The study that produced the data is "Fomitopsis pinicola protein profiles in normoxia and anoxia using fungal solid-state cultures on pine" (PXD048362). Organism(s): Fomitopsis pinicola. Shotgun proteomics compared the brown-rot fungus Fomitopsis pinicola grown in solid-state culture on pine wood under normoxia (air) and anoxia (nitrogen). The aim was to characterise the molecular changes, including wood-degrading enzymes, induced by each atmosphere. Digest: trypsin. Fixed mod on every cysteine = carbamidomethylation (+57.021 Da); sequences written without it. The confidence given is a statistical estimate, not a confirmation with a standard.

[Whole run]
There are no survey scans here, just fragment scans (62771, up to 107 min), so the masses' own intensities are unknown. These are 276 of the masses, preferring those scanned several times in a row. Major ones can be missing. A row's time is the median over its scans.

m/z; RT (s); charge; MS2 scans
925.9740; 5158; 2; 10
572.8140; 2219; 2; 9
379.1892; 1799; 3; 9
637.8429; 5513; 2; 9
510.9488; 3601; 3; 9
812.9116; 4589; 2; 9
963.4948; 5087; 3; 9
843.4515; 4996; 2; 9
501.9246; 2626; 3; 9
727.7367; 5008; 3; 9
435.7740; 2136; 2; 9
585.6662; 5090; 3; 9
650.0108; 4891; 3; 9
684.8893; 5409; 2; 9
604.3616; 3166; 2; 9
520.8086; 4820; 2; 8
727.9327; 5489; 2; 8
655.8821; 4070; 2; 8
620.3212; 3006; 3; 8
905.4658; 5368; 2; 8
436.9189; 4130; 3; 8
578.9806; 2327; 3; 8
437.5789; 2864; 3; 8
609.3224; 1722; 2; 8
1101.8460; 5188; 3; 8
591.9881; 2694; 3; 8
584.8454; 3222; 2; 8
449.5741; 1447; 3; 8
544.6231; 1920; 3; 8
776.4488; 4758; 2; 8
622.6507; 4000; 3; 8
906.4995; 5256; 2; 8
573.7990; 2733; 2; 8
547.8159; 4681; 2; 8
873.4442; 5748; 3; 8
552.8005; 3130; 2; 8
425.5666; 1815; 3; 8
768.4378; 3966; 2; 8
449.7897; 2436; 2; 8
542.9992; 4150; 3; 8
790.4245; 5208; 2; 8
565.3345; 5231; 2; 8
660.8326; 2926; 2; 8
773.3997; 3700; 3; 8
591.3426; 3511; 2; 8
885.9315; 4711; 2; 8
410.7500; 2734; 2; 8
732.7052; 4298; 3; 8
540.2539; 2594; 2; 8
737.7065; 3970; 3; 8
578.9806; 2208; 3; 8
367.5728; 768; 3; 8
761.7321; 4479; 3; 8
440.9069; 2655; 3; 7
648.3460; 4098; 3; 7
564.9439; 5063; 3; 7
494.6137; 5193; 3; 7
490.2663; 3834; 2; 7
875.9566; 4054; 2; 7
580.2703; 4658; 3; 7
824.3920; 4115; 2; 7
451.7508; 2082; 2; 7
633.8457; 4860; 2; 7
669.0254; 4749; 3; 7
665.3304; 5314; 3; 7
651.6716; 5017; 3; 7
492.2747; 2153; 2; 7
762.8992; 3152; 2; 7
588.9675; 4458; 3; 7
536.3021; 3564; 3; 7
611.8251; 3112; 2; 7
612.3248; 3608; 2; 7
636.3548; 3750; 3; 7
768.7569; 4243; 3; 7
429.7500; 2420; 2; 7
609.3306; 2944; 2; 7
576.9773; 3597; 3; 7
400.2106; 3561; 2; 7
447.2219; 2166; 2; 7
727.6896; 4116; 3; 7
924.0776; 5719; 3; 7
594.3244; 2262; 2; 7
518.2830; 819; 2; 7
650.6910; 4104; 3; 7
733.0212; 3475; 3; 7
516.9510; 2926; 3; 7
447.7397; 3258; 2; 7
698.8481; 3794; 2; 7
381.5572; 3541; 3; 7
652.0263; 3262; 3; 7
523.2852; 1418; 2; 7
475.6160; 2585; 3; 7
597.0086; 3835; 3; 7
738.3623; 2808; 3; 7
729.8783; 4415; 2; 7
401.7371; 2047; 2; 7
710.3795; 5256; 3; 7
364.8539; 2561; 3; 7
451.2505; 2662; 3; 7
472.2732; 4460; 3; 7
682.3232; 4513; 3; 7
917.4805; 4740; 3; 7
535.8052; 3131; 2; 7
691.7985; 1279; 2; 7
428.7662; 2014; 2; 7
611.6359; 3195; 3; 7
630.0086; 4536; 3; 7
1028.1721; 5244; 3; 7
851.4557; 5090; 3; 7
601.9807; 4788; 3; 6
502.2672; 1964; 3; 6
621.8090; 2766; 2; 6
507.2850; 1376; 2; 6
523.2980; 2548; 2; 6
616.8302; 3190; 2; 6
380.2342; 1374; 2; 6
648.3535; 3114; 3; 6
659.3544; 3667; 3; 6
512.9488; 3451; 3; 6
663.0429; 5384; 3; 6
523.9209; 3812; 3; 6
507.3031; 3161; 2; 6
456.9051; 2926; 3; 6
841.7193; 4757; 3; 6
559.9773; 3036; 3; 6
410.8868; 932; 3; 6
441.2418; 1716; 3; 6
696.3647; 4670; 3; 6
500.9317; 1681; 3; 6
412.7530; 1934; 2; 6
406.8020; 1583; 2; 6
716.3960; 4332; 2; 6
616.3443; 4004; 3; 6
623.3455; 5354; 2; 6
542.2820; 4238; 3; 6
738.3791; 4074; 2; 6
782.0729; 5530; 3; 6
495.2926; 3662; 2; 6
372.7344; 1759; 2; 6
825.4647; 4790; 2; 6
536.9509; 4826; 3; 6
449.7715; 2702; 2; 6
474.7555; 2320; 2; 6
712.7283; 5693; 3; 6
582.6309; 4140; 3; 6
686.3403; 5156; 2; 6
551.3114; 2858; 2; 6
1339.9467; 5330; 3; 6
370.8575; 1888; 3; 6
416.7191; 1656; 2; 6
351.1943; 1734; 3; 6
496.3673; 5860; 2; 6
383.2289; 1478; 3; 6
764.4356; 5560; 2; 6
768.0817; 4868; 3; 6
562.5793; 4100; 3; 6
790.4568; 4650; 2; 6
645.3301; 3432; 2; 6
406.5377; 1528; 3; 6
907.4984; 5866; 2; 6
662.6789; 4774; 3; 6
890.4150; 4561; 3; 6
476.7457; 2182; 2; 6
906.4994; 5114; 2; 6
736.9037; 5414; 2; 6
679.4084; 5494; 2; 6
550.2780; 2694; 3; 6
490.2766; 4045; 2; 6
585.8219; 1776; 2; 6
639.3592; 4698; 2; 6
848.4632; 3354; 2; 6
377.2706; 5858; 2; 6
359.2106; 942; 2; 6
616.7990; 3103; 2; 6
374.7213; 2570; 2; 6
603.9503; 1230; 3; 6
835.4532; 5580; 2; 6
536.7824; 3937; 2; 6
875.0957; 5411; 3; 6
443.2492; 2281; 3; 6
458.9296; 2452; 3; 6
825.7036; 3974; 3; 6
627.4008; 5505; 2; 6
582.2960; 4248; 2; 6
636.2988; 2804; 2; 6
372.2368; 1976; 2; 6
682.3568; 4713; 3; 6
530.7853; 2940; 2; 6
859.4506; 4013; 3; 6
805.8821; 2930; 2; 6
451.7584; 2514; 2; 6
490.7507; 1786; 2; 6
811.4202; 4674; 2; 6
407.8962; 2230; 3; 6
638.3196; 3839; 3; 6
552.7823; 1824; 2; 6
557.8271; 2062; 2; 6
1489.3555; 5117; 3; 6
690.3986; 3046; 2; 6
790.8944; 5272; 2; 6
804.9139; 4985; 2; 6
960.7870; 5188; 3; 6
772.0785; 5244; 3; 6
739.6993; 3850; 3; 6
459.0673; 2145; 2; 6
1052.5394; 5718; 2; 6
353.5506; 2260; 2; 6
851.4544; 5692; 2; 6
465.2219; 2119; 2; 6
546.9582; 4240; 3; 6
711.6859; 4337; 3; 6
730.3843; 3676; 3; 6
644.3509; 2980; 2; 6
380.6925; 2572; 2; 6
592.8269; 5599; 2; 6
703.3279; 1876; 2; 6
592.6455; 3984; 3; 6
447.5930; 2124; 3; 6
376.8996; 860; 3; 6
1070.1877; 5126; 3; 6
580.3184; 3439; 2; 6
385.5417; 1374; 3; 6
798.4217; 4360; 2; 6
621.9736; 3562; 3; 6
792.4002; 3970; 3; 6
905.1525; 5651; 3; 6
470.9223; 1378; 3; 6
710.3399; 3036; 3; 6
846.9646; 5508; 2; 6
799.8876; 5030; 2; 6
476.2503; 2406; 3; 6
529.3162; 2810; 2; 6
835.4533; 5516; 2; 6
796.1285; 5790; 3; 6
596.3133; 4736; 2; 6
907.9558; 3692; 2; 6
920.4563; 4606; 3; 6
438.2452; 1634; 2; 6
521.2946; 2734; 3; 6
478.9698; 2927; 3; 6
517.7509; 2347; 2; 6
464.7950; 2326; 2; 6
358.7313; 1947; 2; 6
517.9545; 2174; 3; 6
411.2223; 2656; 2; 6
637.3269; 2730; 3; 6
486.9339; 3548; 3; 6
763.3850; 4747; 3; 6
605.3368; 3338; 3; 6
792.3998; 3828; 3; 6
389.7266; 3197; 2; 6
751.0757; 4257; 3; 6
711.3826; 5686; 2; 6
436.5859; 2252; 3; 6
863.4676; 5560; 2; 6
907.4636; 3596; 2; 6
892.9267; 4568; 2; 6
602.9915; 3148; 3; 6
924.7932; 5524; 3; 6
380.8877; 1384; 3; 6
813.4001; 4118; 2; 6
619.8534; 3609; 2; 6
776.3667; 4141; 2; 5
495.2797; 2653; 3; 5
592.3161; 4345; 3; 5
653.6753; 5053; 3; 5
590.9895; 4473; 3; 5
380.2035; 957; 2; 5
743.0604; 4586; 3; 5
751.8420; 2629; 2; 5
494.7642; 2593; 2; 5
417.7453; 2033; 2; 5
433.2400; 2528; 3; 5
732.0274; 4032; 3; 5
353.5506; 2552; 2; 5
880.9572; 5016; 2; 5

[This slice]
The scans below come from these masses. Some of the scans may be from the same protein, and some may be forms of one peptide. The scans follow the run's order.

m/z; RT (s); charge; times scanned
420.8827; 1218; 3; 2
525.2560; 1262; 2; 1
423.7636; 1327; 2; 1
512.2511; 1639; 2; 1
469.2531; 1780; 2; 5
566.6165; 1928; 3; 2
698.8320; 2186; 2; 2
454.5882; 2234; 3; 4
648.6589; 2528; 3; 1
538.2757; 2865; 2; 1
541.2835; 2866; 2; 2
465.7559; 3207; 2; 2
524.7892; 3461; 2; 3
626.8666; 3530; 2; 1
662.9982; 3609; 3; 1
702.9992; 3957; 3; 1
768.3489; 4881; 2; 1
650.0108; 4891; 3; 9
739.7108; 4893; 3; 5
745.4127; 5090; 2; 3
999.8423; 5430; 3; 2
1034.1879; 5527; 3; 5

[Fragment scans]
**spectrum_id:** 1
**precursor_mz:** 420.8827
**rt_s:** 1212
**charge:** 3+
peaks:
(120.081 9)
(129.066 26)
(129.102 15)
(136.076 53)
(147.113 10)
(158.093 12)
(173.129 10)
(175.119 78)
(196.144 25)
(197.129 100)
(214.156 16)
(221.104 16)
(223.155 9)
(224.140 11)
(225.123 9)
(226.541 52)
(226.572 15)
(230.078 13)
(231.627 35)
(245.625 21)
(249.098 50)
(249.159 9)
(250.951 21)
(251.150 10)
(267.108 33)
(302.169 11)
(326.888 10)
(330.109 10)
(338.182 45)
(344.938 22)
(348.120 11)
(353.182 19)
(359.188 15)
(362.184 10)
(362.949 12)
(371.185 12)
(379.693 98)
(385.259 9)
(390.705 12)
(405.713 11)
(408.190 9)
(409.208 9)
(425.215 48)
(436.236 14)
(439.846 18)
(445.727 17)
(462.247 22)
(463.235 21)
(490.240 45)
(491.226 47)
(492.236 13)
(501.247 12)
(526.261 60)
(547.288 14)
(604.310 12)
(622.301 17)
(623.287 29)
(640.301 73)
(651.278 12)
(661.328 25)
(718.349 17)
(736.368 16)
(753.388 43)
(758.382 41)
What it could be:
  QIEHLNTSYR 99%
Source protein: UTP--glucose-1-phosphate uridylyltransferase (FOMPIDRAFT_1160135, S8EHB2, Fomitopsis schrenkii)
Identified fragments:
mz,ion
175.12,y1+
338.18,y2+
425.22,y3+
526.26,y4+
640.30,y5+
753.39,y6+
445.73,y7++
158.09,y1-NH3+
408.19,y3-NH3+
736.37,y6-NH3+
501.25,y8-H2O++
224.14,b2-H2O+
225.12,b2-NH3+
353.18,b3-H2O+
490.24,b4-H2O+
491.23,b4-NH3+
245.63,b4-H2O++
604.31,b5-NH3+
302.17,b5-H2O++
718.35,b6-NH3+
359.19,b6-H2O++
214.16,a2+
223.16,int. HL-CO
249.10,int. EH-H2O
251.15,int. HL
267.11,int. EH
136.08,Imm-Y

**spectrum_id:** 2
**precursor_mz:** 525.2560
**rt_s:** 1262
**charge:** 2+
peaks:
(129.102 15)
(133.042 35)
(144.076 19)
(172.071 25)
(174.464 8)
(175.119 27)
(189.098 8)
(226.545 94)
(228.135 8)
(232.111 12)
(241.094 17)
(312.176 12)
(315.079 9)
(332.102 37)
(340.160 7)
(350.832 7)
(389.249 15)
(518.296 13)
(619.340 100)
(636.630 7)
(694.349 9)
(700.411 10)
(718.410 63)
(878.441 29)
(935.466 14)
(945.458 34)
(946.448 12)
What it could be:
  NGCVTETLR 99%
Source protein: Glycerol-3-phosphate dehydrogenase (FOMPIDRAFT_1021588, S8EMD3, Fomitopsis schrenkii)
Identified fragments:
mz,ion
175.12,y1+
389.25,y3+
518.30,y4+
619.34,y5+
718.41,y6+
878.44,y7+
935.47,y8+
172.07,b2+
332.10,b3+
315.08,b3-NH3+
144.08,a2+
133.04,Imm-C(cam)

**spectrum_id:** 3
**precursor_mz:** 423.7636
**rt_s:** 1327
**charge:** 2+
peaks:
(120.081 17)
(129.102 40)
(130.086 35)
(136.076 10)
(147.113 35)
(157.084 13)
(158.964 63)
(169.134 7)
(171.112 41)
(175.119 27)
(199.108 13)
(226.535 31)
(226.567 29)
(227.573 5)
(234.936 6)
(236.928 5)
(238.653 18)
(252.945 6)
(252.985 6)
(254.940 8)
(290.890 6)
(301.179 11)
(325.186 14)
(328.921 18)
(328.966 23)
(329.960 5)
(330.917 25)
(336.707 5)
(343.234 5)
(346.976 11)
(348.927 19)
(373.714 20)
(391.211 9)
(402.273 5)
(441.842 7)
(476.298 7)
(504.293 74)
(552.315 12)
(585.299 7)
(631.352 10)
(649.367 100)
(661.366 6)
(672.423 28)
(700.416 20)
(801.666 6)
What it could be: not identified

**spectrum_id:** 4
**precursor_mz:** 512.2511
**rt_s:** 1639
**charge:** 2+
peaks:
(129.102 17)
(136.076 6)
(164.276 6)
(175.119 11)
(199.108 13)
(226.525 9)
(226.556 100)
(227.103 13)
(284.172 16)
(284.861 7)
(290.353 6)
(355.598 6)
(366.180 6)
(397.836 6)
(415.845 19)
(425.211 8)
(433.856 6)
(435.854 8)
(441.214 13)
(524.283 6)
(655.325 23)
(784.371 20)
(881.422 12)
What it could be:
  AAPEMVYSR 99%
Source protein: Glycerol-3-phosphate dehydrogenase (FOMPIDRAFT_1021588, S8EMD3, Fomitopsis schrenkii)
Identified fragments:
mz,ion
175.12,y1+
425.21,y3+
524.28,y4+
655.33,y5+
784.37,y6+
881.42,y7+
441.21,y7++
136.08,Imm-Y

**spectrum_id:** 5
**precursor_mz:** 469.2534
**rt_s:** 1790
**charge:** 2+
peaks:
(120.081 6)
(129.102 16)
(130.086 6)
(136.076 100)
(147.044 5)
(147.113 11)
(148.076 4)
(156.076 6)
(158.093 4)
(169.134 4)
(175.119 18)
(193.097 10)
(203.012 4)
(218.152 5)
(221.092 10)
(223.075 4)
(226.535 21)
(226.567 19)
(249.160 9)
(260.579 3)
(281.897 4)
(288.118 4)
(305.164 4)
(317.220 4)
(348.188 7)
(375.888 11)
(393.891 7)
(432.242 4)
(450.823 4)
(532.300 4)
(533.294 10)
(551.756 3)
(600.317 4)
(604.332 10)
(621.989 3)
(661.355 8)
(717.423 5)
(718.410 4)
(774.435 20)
What it could be:
  YGLATDVAK 99%
Source protein: Glycerol-3-phosphate dehydrogenase (FOMPIDRAFT_1021588, S8EMD3, Fomitopsis schrenkii)
Identified fragments:
mz,ion
147.11,y1+
218.15,y2+
317.22,y3+
432.24,y4+
533.29,y5+
604.33,y6+
717.42,y7+
774.44,y8+
221.09,b2+
129.10,y1-H2O+
130.09,y1-NH3+
193.10,a2+
288.12,int. ATD
136.08,Imm-Y

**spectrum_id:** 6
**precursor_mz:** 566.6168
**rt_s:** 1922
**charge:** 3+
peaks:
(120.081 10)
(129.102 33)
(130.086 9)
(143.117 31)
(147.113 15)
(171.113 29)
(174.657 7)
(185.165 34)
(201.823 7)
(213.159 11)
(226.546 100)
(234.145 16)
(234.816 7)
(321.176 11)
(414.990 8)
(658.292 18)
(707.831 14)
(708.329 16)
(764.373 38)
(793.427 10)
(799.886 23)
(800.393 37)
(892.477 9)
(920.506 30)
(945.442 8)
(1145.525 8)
What it could be:
  VALVERDDFSSGTSSK 99%
Source protein: Glycerol-3-phosphate dehydrogenase (FOMPIDRAFT_1021588, S8EMD3, Fomitopsis schrenkii)
Identified fragments:
mz,ion
147.11,y1+
234.15,y2+
321.18,y3+
658.29,y12++
707.83,y13++
764.37,y14++
799.89,y15++
171.11,b2+
129.10,y1-H2O+
130.09,y1-NH3+
143.12,a2+
185.17,int. LV-CO
213.16,int. LV
120.08,Imm-F
708.33,y13++ isotope
800.39,y15++ isotope

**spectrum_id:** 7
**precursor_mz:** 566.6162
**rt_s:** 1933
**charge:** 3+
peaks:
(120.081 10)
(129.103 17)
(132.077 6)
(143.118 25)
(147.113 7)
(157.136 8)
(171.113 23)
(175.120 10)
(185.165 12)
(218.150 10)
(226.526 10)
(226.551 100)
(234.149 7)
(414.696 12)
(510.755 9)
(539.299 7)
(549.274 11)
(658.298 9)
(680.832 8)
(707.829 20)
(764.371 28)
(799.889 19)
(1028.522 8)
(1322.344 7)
Same precursor as scan 6 and at about the same time. The peaks in common include scan 6's b2+, y1+, y2+, y12++, y13++, y14++ and y15++.
What it could be:
  VALVERDDFSSGTSSK 90%
Source protein: Glycerol-3-phosphate dehydrogenase (FOMPIDRAFT_1021588, S8EMD3, Fomitopsis schrenkii)
Identified fragments:
mz,ion
147.11,y1+
234.15,y2+
658.30,y12++
707.83,y13++
764.37,y14++
799.89,y15++
171.11,b2+
129.10,y1-H2O+
1028.52,b9-NH3+
680.83,b13-NH3++
143.12,a2+
120.08,Imm-F

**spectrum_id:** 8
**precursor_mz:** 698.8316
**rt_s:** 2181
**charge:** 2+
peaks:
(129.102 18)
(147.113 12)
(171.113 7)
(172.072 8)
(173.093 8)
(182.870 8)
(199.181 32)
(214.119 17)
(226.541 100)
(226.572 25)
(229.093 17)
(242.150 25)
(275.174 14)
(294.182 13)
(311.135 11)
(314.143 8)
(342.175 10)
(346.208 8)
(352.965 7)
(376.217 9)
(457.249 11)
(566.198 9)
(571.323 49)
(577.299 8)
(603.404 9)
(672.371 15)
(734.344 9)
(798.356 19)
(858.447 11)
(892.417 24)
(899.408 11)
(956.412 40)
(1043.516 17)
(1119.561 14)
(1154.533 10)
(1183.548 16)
What it could be:
  VNGGLGTSM[Oxidation]GMTGAK 65%
  VNGGLGTSMGM[Oxidation]TGAK 30%
These differ only in where the modification sits.
Source protein: UTP--glucose-1-phosphate uridylyltransferase (FOMPIDRAFT_1160135, S8EHB2, Fomitopsis schrenkii)
Identified fragments, assuming the first:
mz,ion
147.11,y1+
275.17,y3+
376.22,y4+
798.36,y8+
899.41,y9+
956.41,y10+
1183.55,y13+
214.12,b2+
129.10,y1-H2O+
892.42,y10-CH4SO+
311.14,b4-NH3+
229.09,int. NGG
Probable co-eluting peptide: IIQGQWTPQAQK (2+, m/z 699.38): y3+ 346.21, y5+ 571.32, y6+ 672.37, y7+ 858.45

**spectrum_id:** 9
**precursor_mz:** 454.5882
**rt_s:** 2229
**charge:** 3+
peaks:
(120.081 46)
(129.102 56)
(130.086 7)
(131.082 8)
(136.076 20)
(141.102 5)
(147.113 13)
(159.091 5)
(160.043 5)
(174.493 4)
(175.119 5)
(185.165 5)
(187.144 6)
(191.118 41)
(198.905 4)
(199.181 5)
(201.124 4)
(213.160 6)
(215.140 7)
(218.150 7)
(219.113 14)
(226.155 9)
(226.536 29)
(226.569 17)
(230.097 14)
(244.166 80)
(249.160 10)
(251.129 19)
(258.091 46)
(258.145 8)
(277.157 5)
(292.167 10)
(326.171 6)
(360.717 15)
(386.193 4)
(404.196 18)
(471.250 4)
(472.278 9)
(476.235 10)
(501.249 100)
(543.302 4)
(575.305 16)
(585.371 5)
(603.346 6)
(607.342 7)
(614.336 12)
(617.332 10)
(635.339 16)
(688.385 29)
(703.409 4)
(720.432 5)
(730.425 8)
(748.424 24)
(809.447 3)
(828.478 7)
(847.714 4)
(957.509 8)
What it could be:
  IYKETLLPCPK 99%
Source protein: UTP--glucose-1-phosphate uridylyltransferase (FOMPIDRAFT_1160135, S8EHB2, Fomitopsis schrenkii)
Identified fragments:
mz,ion
147.11,y1+
244.17,y2+
404.20,y3+
501.25,y4+
251.13,y4++
614.34,y5+
957.51,y8+
543.30,y9++
277.16,b2+
635.34,b5+
748.42,b6+
129.10,y1-H2O+
130.09,y1-NH3+
226.16,y2-H2O+
617.33,b5-H2O+
249.16,a2+
607.34,a5+
720.43,a6+
187.14,int. TL-CO
215.14,int. TL
230.10,int. PC-CO
258.09,int. PC
258.15,int. KE
292.17,int. YK
472.28,int. KETL
136.08,Imm-Y

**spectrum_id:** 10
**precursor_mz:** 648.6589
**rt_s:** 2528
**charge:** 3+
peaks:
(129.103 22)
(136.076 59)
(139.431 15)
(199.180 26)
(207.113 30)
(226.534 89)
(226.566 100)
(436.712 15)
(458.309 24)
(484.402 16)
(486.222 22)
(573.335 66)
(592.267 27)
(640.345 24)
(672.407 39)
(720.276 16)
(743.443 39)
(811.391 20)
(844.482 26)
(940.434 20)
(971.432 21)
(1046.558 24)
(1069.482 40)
What it could be:
  YAVHHEYAETAVDVIAR 90%
Source protein: Glycerol-3-phosphate dehydrogenase (FOMPIDRAFT_1021588, S8EMD3, Fomitopsis schrenkii)
Identified fragments:
mz,ion
458.31,y4+
573.34,y5+
672.41,y6+
743.44,y7+
844.48,y8+
971.43,b8+
486.22,b8++
592.27,b10-H2O++
207.11,a2+
136.08,Imm-Y

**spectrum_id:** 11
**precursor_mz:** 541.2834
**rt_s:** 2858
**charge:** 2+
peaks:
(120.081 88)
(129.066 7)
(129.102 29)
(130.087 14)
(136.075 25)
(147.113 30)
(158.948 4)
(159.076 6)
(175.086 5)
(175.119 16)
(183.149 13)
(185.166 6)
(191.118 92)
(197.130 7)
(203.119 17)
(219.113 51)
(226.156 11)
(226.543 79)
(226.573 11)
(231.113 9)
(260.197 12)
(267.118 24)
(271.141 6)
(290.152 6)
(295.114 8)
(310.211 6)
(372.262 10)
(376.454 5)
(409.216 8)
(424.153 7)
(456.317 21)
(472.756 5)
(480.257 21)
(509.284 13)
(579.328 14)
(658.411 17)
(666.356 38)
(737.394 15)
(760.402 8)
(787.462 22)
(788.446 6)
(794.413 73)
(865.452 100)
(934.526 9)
What it could be:
  M[Oxidation]FETTPVIK 99%
Source protein: UTP--glucose-1-phosphate uridylyltransferase (FOMPIDRAFT_1160135, S8EHB2, Fomitopsis schrenkii)
Identified fragments:
mz,ion
147.11,y1+
260.20,y2+
456.32,y4+
658.41,y6+
787.46,y7+
934.53,y8+
295.11,b2+
424.15,b3+
129.10,y1-H2O+
130.09,y1-NH3+
231.11,b2-CH4SO+
267.12,a2+
509.28,precursor-CH4SO++
310.21,int. PVI
120.08,Imm-F
Probable co-eluting peptide: AFAGASVASFR (2+, m/z 542.28): y1+ 175.12, b2+ 219.11, b3+ 290.15, y4+ 480.26, y5+ 579.33, y6+ 666.36, y7+ 737.39, y8+ 794.41, y9+ 865.45

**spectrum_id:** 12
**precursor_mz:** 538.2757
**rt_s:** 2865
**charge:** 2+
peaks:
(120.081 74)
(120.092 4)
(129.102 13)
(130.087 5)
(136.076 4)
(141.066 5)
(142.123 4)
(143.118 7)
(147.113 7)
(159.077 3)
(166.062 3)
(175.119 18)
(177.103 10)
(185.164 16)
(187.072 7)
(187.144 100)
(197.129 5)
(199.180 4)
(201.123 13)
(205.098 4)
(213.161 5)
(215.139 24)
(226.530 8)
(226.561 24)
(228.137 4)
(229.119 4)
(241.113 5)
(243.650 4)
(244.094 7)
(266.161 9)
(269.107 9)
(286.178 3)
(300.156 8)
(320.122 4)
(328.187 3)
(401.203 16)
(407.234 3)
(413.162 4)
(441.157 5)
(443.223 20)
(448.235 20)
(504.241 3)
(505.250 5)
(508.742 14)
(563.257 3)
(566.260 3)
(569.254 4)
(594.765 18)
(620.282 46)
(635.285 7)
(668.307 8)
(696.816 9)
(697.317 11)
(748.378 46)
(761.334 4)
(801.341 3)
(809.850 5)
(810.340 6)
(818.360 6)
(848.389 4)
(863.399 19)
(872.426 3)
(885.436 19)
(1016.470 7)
What it could be:
  VIDIMAEER 99%
Source protein: Glycerol-3-phosphate dehydrogenase (FOMPIDRAFT_1021588, S8EMD3, Fomitopsis schrenkii)
Identified fragments:
mz,ion
175.12,y1+
504.24,y4+
635.29,y5+
748.38,y6+
863.40,y7+
213.16,b2+
328.19,b3+
185.16,a2+

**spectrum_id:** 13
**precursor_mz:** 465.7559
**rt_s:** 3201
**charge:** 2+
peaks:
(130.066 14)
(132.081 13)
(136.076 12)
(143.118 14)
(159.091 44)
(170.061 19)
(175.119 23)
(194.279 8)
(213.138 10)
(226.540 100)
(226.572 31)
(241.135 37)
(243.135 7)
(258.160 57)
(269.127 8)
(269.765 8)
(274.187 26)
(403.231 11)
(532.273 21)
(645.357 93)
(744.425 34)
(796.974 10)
What it could be:
  WVLEEVR 99%
Source protein: Glycerol-3-phosphate dehydrogenase (FOMPIDRAFT_1021588, S8EMD3, Fomitopsis schrenkii)
Identified fragments:
mz,ion
175.12,y1+
274.19,y2+
403.23,y3+
532.27,y4+
645.36,y5+
744.43,y6+
258.16,a2+
243.14,int. LE
159.09,Imm-W

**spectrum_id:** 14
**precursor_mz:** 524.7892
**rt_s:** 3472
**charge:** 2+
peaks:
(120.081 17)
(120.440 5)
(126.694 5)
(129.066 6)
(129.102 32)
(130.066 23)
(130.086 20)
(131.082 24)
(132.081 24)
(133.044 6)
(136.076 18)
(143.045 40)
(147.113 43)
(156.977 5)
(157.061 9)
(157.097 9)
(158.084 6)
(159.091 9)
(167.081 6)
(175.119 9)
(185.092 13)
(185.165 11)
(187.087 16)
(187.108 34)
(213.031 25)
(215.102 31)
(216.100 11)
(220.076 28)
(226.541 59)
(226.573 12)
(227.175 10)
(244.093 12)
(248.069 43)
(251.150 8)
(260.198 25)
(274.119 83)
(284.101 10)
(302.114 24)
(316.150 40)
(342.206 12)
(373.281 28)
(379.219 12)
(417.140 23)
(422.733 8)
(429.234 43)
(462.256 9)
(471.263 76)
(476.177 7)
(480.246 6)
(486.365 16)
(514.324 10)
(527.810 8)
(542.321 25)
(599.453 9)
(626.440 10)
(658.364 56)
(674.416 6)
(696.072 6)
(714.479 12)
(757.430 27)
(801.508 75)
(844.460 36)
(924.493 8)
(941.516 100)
What it could be:
  SCSDLLLIK 99%
Source protein: UTP--glucose-1-phosphate uridylyltransferase (FOMPIDRAFT_1160135, S8EHB2, Fomitopsis schrenkii)
Identified fragments:
mz,ion
147.11,y1+
260.20,y2+
373.28,y3+
486.37,y4+
599.45,y5+
714.48,y6+
801.51,y7+
248.07,b2+
129.10,y1-H2O+
130.09,y1-NH3+
220.08,a2+
316.15,int. SDL
342.21,int. DLL
429.23,int. SDLL
476.18,int. CSDL
133.04,Imm-C(cam)

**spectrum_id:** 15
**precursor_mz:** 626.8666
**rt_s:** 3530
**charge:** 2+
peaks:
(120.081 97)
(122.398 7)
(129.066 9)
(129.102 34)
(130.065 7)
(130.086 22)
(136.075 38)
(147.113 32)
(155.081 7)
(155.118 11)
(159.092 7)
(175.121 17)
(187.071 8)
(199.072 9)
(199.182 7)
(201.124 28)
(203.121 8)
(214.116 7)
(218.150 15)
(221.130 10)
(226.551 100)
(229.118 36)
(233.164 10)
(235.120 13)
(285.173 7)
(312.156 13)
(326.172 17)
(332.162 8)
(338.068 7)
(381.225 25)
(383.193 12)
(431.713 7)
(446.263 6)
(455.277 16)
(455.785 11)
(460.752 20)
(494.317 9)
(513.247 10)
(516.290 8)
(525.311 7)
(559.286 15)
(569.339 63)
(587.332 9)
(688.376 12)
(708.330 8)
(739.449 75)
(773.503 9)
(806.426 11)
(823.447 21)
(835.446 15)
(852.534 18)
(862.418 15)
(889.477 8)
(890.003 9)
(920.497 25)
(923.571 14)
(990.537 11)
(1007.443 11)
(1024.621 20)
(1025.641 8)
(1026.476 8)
What it could be:
  VETALGLPVTPR 99%
Source protein: Glycerol-3-phosphate dehydrogenase (FOMPIDRAFT_1021588, S8EMD3, Fomitopsis schrenkii)
Identified fragments:
mz,ion
175.12,y1+
569.34,y5+
739.45,y7+
852.53,y8+
923.57,y9+
1024.62,y10+
229.12,b2+
312.16,b3-H2O+
383.19,b4-H2O+
201.12,a2+
Probable co-eluting peptide: VMETNVNGSLFTAQAAAR (3+, m/z 627.32): y5+ 516.29, y6+ 587.33, y7+ 688.38, y8+ 835.45

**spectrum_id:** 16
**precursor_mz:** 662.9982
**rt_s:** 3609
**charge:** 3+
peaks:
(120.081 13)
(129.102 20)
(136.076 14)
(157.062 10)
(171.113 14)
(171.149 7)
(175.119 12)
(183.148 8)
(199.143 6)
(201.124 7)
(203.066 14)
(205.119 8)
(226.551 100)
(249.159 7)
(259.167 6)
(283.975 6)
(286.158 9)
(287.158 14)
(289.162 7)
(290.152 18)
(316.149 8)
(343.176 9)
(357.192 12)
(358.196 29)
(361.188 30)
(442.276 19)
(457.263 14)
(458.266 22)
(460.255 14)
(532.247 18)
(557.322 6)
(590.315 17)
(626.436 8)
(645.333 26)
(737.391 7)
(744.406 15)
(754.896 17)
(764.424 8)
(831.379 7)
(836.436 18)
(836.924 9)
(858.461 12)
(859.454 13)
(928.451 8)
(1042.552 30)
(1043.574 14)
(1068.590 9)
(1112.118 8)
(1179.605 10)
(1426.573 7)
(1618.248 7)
What it could be:
  SDIYSLEHGQLVLNENR 99%
Source protein: UTP--glucose-1-phosphate uridylyltransferase (FOMPIDRAFT_1160135, S8EHB2, Fomitopsis schrenkii) (or a close relative)
Identified fragments:
mz,ion
175.12,y1+
289.16,y2+
532.25,y4+
645.33,y5+
744.41,y6+
1042.55,y9+
1179.61,y10+
590.32,y10++
754.90,y13++
836.44,y14++
203.07,b2+
316.15,b3+
136.08,Imm-Y

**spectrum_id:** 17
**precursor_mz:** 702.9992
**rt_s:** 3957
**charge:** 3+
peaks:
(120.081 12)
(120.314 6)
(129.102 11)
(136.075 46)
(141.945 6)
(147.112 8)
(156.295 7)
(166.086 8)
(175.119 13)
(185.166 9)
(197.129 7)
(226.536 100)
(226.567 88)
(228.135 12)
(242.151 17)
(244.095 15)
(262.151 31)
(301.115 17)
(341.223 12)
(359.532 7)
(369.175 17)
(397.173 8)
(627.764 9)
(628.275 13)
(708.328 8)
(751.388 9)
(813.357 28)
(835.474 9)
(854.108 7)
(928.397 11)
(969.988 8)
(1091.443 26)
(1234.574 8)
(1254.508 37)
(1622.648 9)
What it could be:
  QDGLVGALVYYDGQHNDSR 99%
Source protein: Glycerol-3-phosphate dehydrogenase (FOMPIDRAFT_1021588, S8EMD3, Fomitopsis schrenkii)
Identified fragments:
mz,ion
175.12,y1+
262.15,y2+
628.28,y5+
813.36,y7+
928.40,y8+
1091.44,y9+
1254.51,y10+
627.76,y10++
244.10,b2+
301.12,b3+
397.17,b4-NH3+
835.47,b9-H2O+
228.14,int. VGA
242.15,int. GAL
136.08,Imm-Y

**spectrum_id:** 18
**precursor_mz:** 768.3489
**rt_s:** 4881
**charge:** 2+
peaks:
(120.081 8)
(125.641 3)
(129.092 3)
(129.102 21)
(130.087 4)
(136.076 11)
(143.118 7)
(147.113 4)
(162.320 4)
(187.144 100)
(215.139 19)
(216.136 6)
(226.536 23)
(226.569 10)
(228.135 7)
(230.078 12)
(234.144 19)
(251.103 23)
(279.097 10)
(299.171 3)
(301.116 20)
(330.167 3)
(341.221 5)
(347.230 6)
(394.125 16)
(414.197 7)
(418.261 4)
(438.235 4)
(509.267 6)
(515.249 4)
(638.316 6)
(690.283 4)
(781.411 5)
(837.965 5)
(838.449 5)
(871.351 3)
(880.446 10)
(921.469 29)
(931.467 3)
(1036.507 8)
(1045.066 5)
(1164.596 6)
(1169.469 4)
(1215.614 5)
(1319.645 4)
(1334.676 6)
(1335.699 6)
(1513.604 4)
What it could be:
  DYDYVLEEAGFSK 99%
Source protein: Glycerol-3-phosphate dehydrogenase (FOMPIDRAFT_1021588, S8EMD3, Fomitopsis schrenkii)
Identified fragments:
mz,ion
147.11,y1+
234.14,y2+
438.24,y4+
509.27,y5+
638.32,y6+
880.45,y8+
279.10,b2+
394.13,b3+
129.10,y1-H2O+
130.09,y1-NH3+
216.14,y2-H2O+
251.10,a2+
120.08,Imm-F
136.08,Imm-Y
Probable co-eluting peptide: TLDNALLNLGLKDPYNEAISK (3+, m/z 768.08): b2+ 215.14, b3+ 330.17, y3+ 347.23, b5+ 515.25, y8+ 921.47, y10+ 1164.60

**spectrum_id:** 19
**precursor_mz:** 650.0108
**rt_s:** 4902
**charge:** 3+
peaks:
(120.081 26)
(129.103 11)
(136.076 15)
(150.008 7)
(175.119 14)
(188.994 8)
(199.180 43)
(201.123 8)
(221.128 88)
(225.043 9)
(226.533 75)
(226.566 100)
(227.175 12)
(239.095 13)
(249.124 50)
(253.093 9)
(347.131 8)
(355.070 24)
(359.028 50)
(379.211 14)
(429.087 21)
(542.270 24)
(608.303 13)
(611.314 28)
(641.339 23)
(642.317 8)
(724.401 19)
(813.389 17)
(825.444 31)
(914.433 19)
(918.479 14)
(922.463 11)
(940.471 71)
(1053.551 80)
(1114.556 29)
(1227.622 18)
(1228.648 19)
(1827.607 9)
What it could be:
  IIELDHLTVTGDVYFGR 99%
Source protein: UTP--glucose-1-phosphate uridylyltransferase (FOMPIDRAFT_1160135, S8EHB2, Fomitopsis schrenkii)
Identified fragments:
mz,ion
175.12,y1+
379.21,y3+
542.27,y4+
641.34,y5+
813.39,y7+
914.43,y8+
1114.56,y10+
1227.62,y11+
227.18,b2+
199.18,a2+
120.08,Imm-F
136.08,Imm-Y

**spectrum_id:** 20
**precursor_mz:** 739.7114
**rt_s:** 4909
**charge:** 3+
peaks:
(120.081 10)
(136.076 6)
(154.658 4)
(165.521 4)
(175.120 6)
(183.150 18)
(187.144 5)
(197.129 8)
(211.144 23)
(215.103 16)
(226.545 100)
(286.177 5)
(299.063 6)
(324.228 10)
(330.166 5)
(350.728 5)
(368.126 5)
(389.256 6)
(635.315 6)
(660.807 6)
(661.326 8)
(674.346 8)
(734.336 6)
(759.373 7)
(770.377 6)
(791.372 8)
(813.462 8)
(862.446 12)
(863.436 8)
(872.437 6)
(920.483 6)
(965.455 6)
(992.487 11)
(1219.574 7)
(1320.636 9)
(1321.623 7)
What it could be:
  VDVPLILM[Oxidation]TSFNTHEDTLR 90%
Source protein: UTP--glucose-1-phosphate uridylyltransferase (FOMPIDRAFT_1160135, S8EHB2, Fomitopsis schrenkii)
Identified fragments:
mz,ion
175.12,y1+
389.26,y3+
770.38,y6+
1219.57,y10+
1320.64,y11+
660.81,y11++
734.34,y12++
215.10,b2+
965.46,b17++
286.18,a3+
324.23,int. PLI
330.17,int. DTL
120.08,Imm-F

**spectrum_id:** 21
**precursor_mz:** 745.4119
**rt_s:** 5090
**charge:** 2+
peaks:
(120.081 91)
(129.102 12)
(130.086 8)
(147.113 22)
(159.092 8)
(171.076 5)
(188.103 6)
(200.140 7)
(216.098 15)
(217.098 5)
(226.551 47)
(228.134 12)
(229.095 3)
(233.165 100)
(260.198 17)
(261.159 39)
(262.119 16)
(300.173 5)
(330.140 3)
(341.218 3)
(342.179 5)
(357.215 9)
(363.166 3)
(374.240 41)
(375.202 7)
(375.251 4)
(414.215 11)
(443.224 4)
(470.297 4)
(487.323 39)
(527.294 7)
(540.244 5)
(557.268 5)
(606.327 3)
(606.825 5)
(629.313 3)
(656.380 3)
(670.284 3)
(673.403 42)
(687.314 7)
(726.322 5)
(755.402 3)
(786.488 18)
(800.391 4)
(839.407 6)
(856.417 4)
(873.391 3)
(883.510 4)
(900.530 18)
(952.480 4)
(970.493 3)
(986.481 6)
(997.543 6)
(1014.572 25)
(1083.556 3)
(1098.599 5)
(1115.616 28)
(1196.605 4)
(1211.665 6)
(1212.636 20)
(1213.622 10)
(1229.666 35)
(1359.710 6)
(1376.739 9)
What it could be:
  IFNTNNLWINLK 50%
  IFNTNNLWLNLK 50%
Leucine and isoleucine cannot be told apart here.
Source protein: UTP--glucose-1-phosphate uridylyltransferase (FOMPIDRAFT_1160135, S8EHB2, Fomitopsis schrenkii)
Identified fragments, assuming the first:
mz,ion
147.11,y1+
260.20,y2+
374.24,y3+
487.32,y4+
673.40,y5+
786.49,y6+
900.53,y7+
1014.57,y8+
1115.62,y9+
1229.67,y10+
1376.74,y11+
261.16,b2+
375.20,b3+
129.10,y1-H2O+
130.09,y1-NH3+
357.22,y3-NH3+
470.30,y4-NH3+
656.38,y5-NH3+
883.51,y7-NH3+
997.54,y8-NH3+
1098.60,y9-NH3+
606.33,y10-H2O++
606.83,y10-NH3++
1359.71,y11-NH3+
687.31,b6-NH3+
800.39,b7-NH3+
986.48,b8-NH3+
233.17,a2+
188.10,int. NT-CO
200.14,int. NL-CO
216.10,int. NT
228.13,int. NL
229.10,int. NN
262.12,int. FN
300.17,int. LW
330.14,int. NTN
341.22,int. INL
342.18,int. NNL
363.17,int. FNT
414.22,int. NLW
443.22,int. TNNL
527.29,int. NLWI
120.08,Imm-F
159.09,Imm-W

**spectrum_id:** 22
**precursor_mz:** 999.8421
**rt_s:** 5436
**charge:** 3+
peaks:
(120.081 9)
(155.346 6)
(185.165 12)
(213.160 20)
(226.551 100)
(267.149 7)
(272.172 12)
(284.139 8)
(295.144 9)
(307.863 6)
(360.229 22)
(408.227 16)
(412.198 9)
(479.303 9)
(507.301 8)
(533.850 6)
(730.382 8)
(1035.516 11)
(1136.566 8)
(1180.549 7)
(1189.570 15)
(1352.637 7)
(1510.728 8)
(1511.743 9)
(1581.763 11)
What it could be:
  VIFFLPWQGNTIAGTTDTPAHVETEPR 90%
Source protein: Glycerol-3-phosphate dehydrogenase (FOMPIDRAFT_1021588, S8EMD3, Fomitopsis schrenkii)
Identified fragments:
mz,ion
272.17,y2+
730.38,y6+
1035.52,y9+
1136.57,y10+
1352.64,y12+
1510.73,y14+
1581.76,y15+
1189.57,y22++
213.16,b2+
360.23,b3+
507.30,b4+
1180.55,y22-H2O++
185.17,a2+
479.30,a4+
267.15,int. FF-CO
284.14,int. PW
295.14,int. FF
408.23,int. IFF
412.20,int. PWQ
120.08,Imm-F
1511.74,y14+ isotope

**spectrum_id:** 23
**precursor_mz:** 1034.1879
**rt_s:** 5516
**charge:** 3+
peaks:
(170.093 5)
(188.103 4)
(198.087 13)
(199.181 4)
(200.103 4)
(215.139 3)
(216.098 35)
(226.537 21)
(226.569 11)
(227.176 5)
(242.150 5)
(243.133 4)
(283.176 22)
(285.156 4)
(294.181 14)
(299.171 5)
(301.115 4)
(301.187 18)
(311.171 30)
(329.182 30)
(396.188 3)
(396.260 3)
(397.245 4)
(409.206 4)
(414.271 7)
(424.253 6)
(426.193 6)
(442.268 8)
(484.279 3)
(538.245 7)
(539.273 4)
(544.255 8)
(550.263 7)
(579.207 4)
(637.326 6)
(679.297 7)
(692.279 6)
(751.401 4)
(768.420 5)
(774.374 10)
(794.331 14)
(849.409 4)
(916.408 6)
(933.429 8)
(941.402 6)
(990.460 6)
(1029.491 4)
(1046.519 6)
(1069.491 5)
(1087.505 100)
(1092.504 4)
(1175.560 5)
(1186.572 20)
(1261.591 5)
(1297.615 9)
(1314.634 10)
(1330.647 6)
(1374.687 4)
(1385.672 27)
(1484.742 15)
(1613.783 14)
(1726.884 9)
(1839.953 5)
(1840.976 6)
What it could be:
  GGTLIDYEGNIQLLEVAQVPSEHVEDFK 99%
Source protein: UTP--glucose-1-phosphate uridylyltransferase (FOMPIDRAFT_1160135, S8EHB2, Fomitopsis schrenkii)
Identified fragments:
mz,ion
294.18,y2+
409.21,y3+
538.25,y4+
637.33,y5+
774.37,y6+
990.46,y8+
1087.51,y9+
544.26,y9++
1186.57,y10+
1314.63,y11+
1385.67,y12+
1484.74,y13+
1613.78,y14+
1726.88,y15+
1839.95,y16+
216.10,b3+
329.18,b4+
442.27,b5+
849.41,b8+
1261.59,b12+
1374.69,b13+
1069.49,y9-H2O+
1297.62,y11-NH3+
198.09,b3-H2O+
311.17,b4-H2O+
424.25,b5-H2O+
539.27,b6-H2O+
188.10,a3+
301.19,a4+
414.27,a5+
199.18,int. LI-CO
200.10,int. AQ
215.14,int. TL
227.18,int. LI
242.15,int. IQ
243.13,int. LE
285.16,int. GNI
299.17,int. VAQ
301.12,int. EGN
484.28,int. QLLE
550.26,int. PSEHV

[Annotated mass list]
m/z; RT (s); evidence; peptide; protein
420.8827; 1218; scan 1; QIEHLNTSYR; UTP--glucose-1-phosphate uridylyltransferase (S8EHB2)
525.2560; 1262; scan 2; NGCVTETLR; Glycerol-3-phosphate dehydrogenase (S8EMD3)
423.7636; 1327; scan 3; no label; -
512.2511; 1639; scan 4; AAPEMVYSR; Glycerol-3-phosphate dehydrogenase (S8EMD3)
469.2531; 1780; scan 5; YGLATDVAK; Glycerol-3-phosphate dehydrogenase (S8EMD3)
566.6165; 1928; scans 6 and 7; VALVERDDFSSGTSSK; Glycerol-3-phosphate dehydrogenase (S8EMD3)
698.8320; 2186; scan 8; VNGGLGTSM[Oxidation]GMTGAK (site uncertain); UTP--glucose-1-phosphate uridylyltransferase (S8EHB2)
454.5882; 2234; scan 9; IYKETLLPCPK; UTP--glucose-1-phosphate uridylyltransferase (S8EHB2)
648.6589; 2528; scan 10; YAVHHEYAETAVDVIAR; Glycerol-3-phosphate dehydrogenase (S8EMD3)
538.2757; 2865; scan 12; VIDIMAEER; Glycerol-3-phosphate dehydrogenase (S8EMD3)
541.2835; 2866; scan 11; M[Oxidation]FETTPVIK; UTP--glucose-1-phosphate uridylyltransferase (S8EHB2)
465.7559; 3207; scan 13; WVLEEVR; Glycerol-3-phosphate dehydrogenase (S8EMD3)
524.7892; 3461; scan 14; SCSDLLLIK; UTP--glucose-1-phosphate uridylyltransferase (S8EHB2)
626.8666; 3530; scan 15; VETALGLPVTPR; Glycerol-3-phosphate dehydrogenase (S8EMD3)
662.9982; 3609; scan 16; SDIYSLEHGQLVLNENR; UTP--glucose-1-phosphate uridylyltransferase (S8EHB2) (or a close relative)
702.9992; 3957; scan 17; QDGLVGALVYYDGQHNDSR; Glycerol-3-phosphate dehydrogenase (S8EMD3)
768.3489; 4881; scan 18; DYDYVLEEAGFSK; Glycerol-3-phosphate dehydrogenase (S8EMD3)
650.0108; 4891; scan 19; IIELDHLTVTGDVYFGR; UTP--glucose-1-phosphate uridylyltransferase (S8EHB2)
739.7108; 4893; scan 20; VDVPLILM[Oxidation]TSFNTHEDTLR; UTP--glucose-1-phosphate uridylyltransferase (S8EHB2)
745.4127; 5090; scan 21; IFNTNNLWINLK (I or L uncertain); UTP--glucose-1-phosphate uridylyltransferase (S8EHB2)
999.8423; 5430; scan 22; VIFFLPWQGNTIAGTTDTPAHVETEPR; Glycerol-3-phosphate dehydrogenase (S8EMD3)
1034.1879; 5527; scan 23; GGTLIDYEGNIQLLEVAQVPSEHVEDFK; UTP--glucose-1-phosphate uridylyltransferase (S8EHB2)

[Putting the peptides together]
- Scans 1, 8, 9, 11, 14, 16, 19, 20, 21 and 23: 10 peptides of UTP--glucose-1-phosphate uridylyltransferase (FOMPIDRAFT_1160135, S8EHB2, Fomitopsis schrenkii). These scans cover residues 116-130, 148-176, 199-209, 288-315, 322-333, 393-427 and 448-464 of its 504 residues. 1 of the peptides could also come from a close relative.
- Scans 2, 4, 5, 6, 7, 10, 12, 13, 15, 17, 18 and 22: 11 peptides of Glycerol-3-phosphate dehydrogenase (FOMPIDRAFT_1021588, S8EMD3, Fomitopsis schrenkii). These scans cover residues 107-122, 221-239, 348-374, 382-388, 469-477, 496-504, 548-564, 583-591, 631-642, 646-654 and 702-714 of its 760 residues.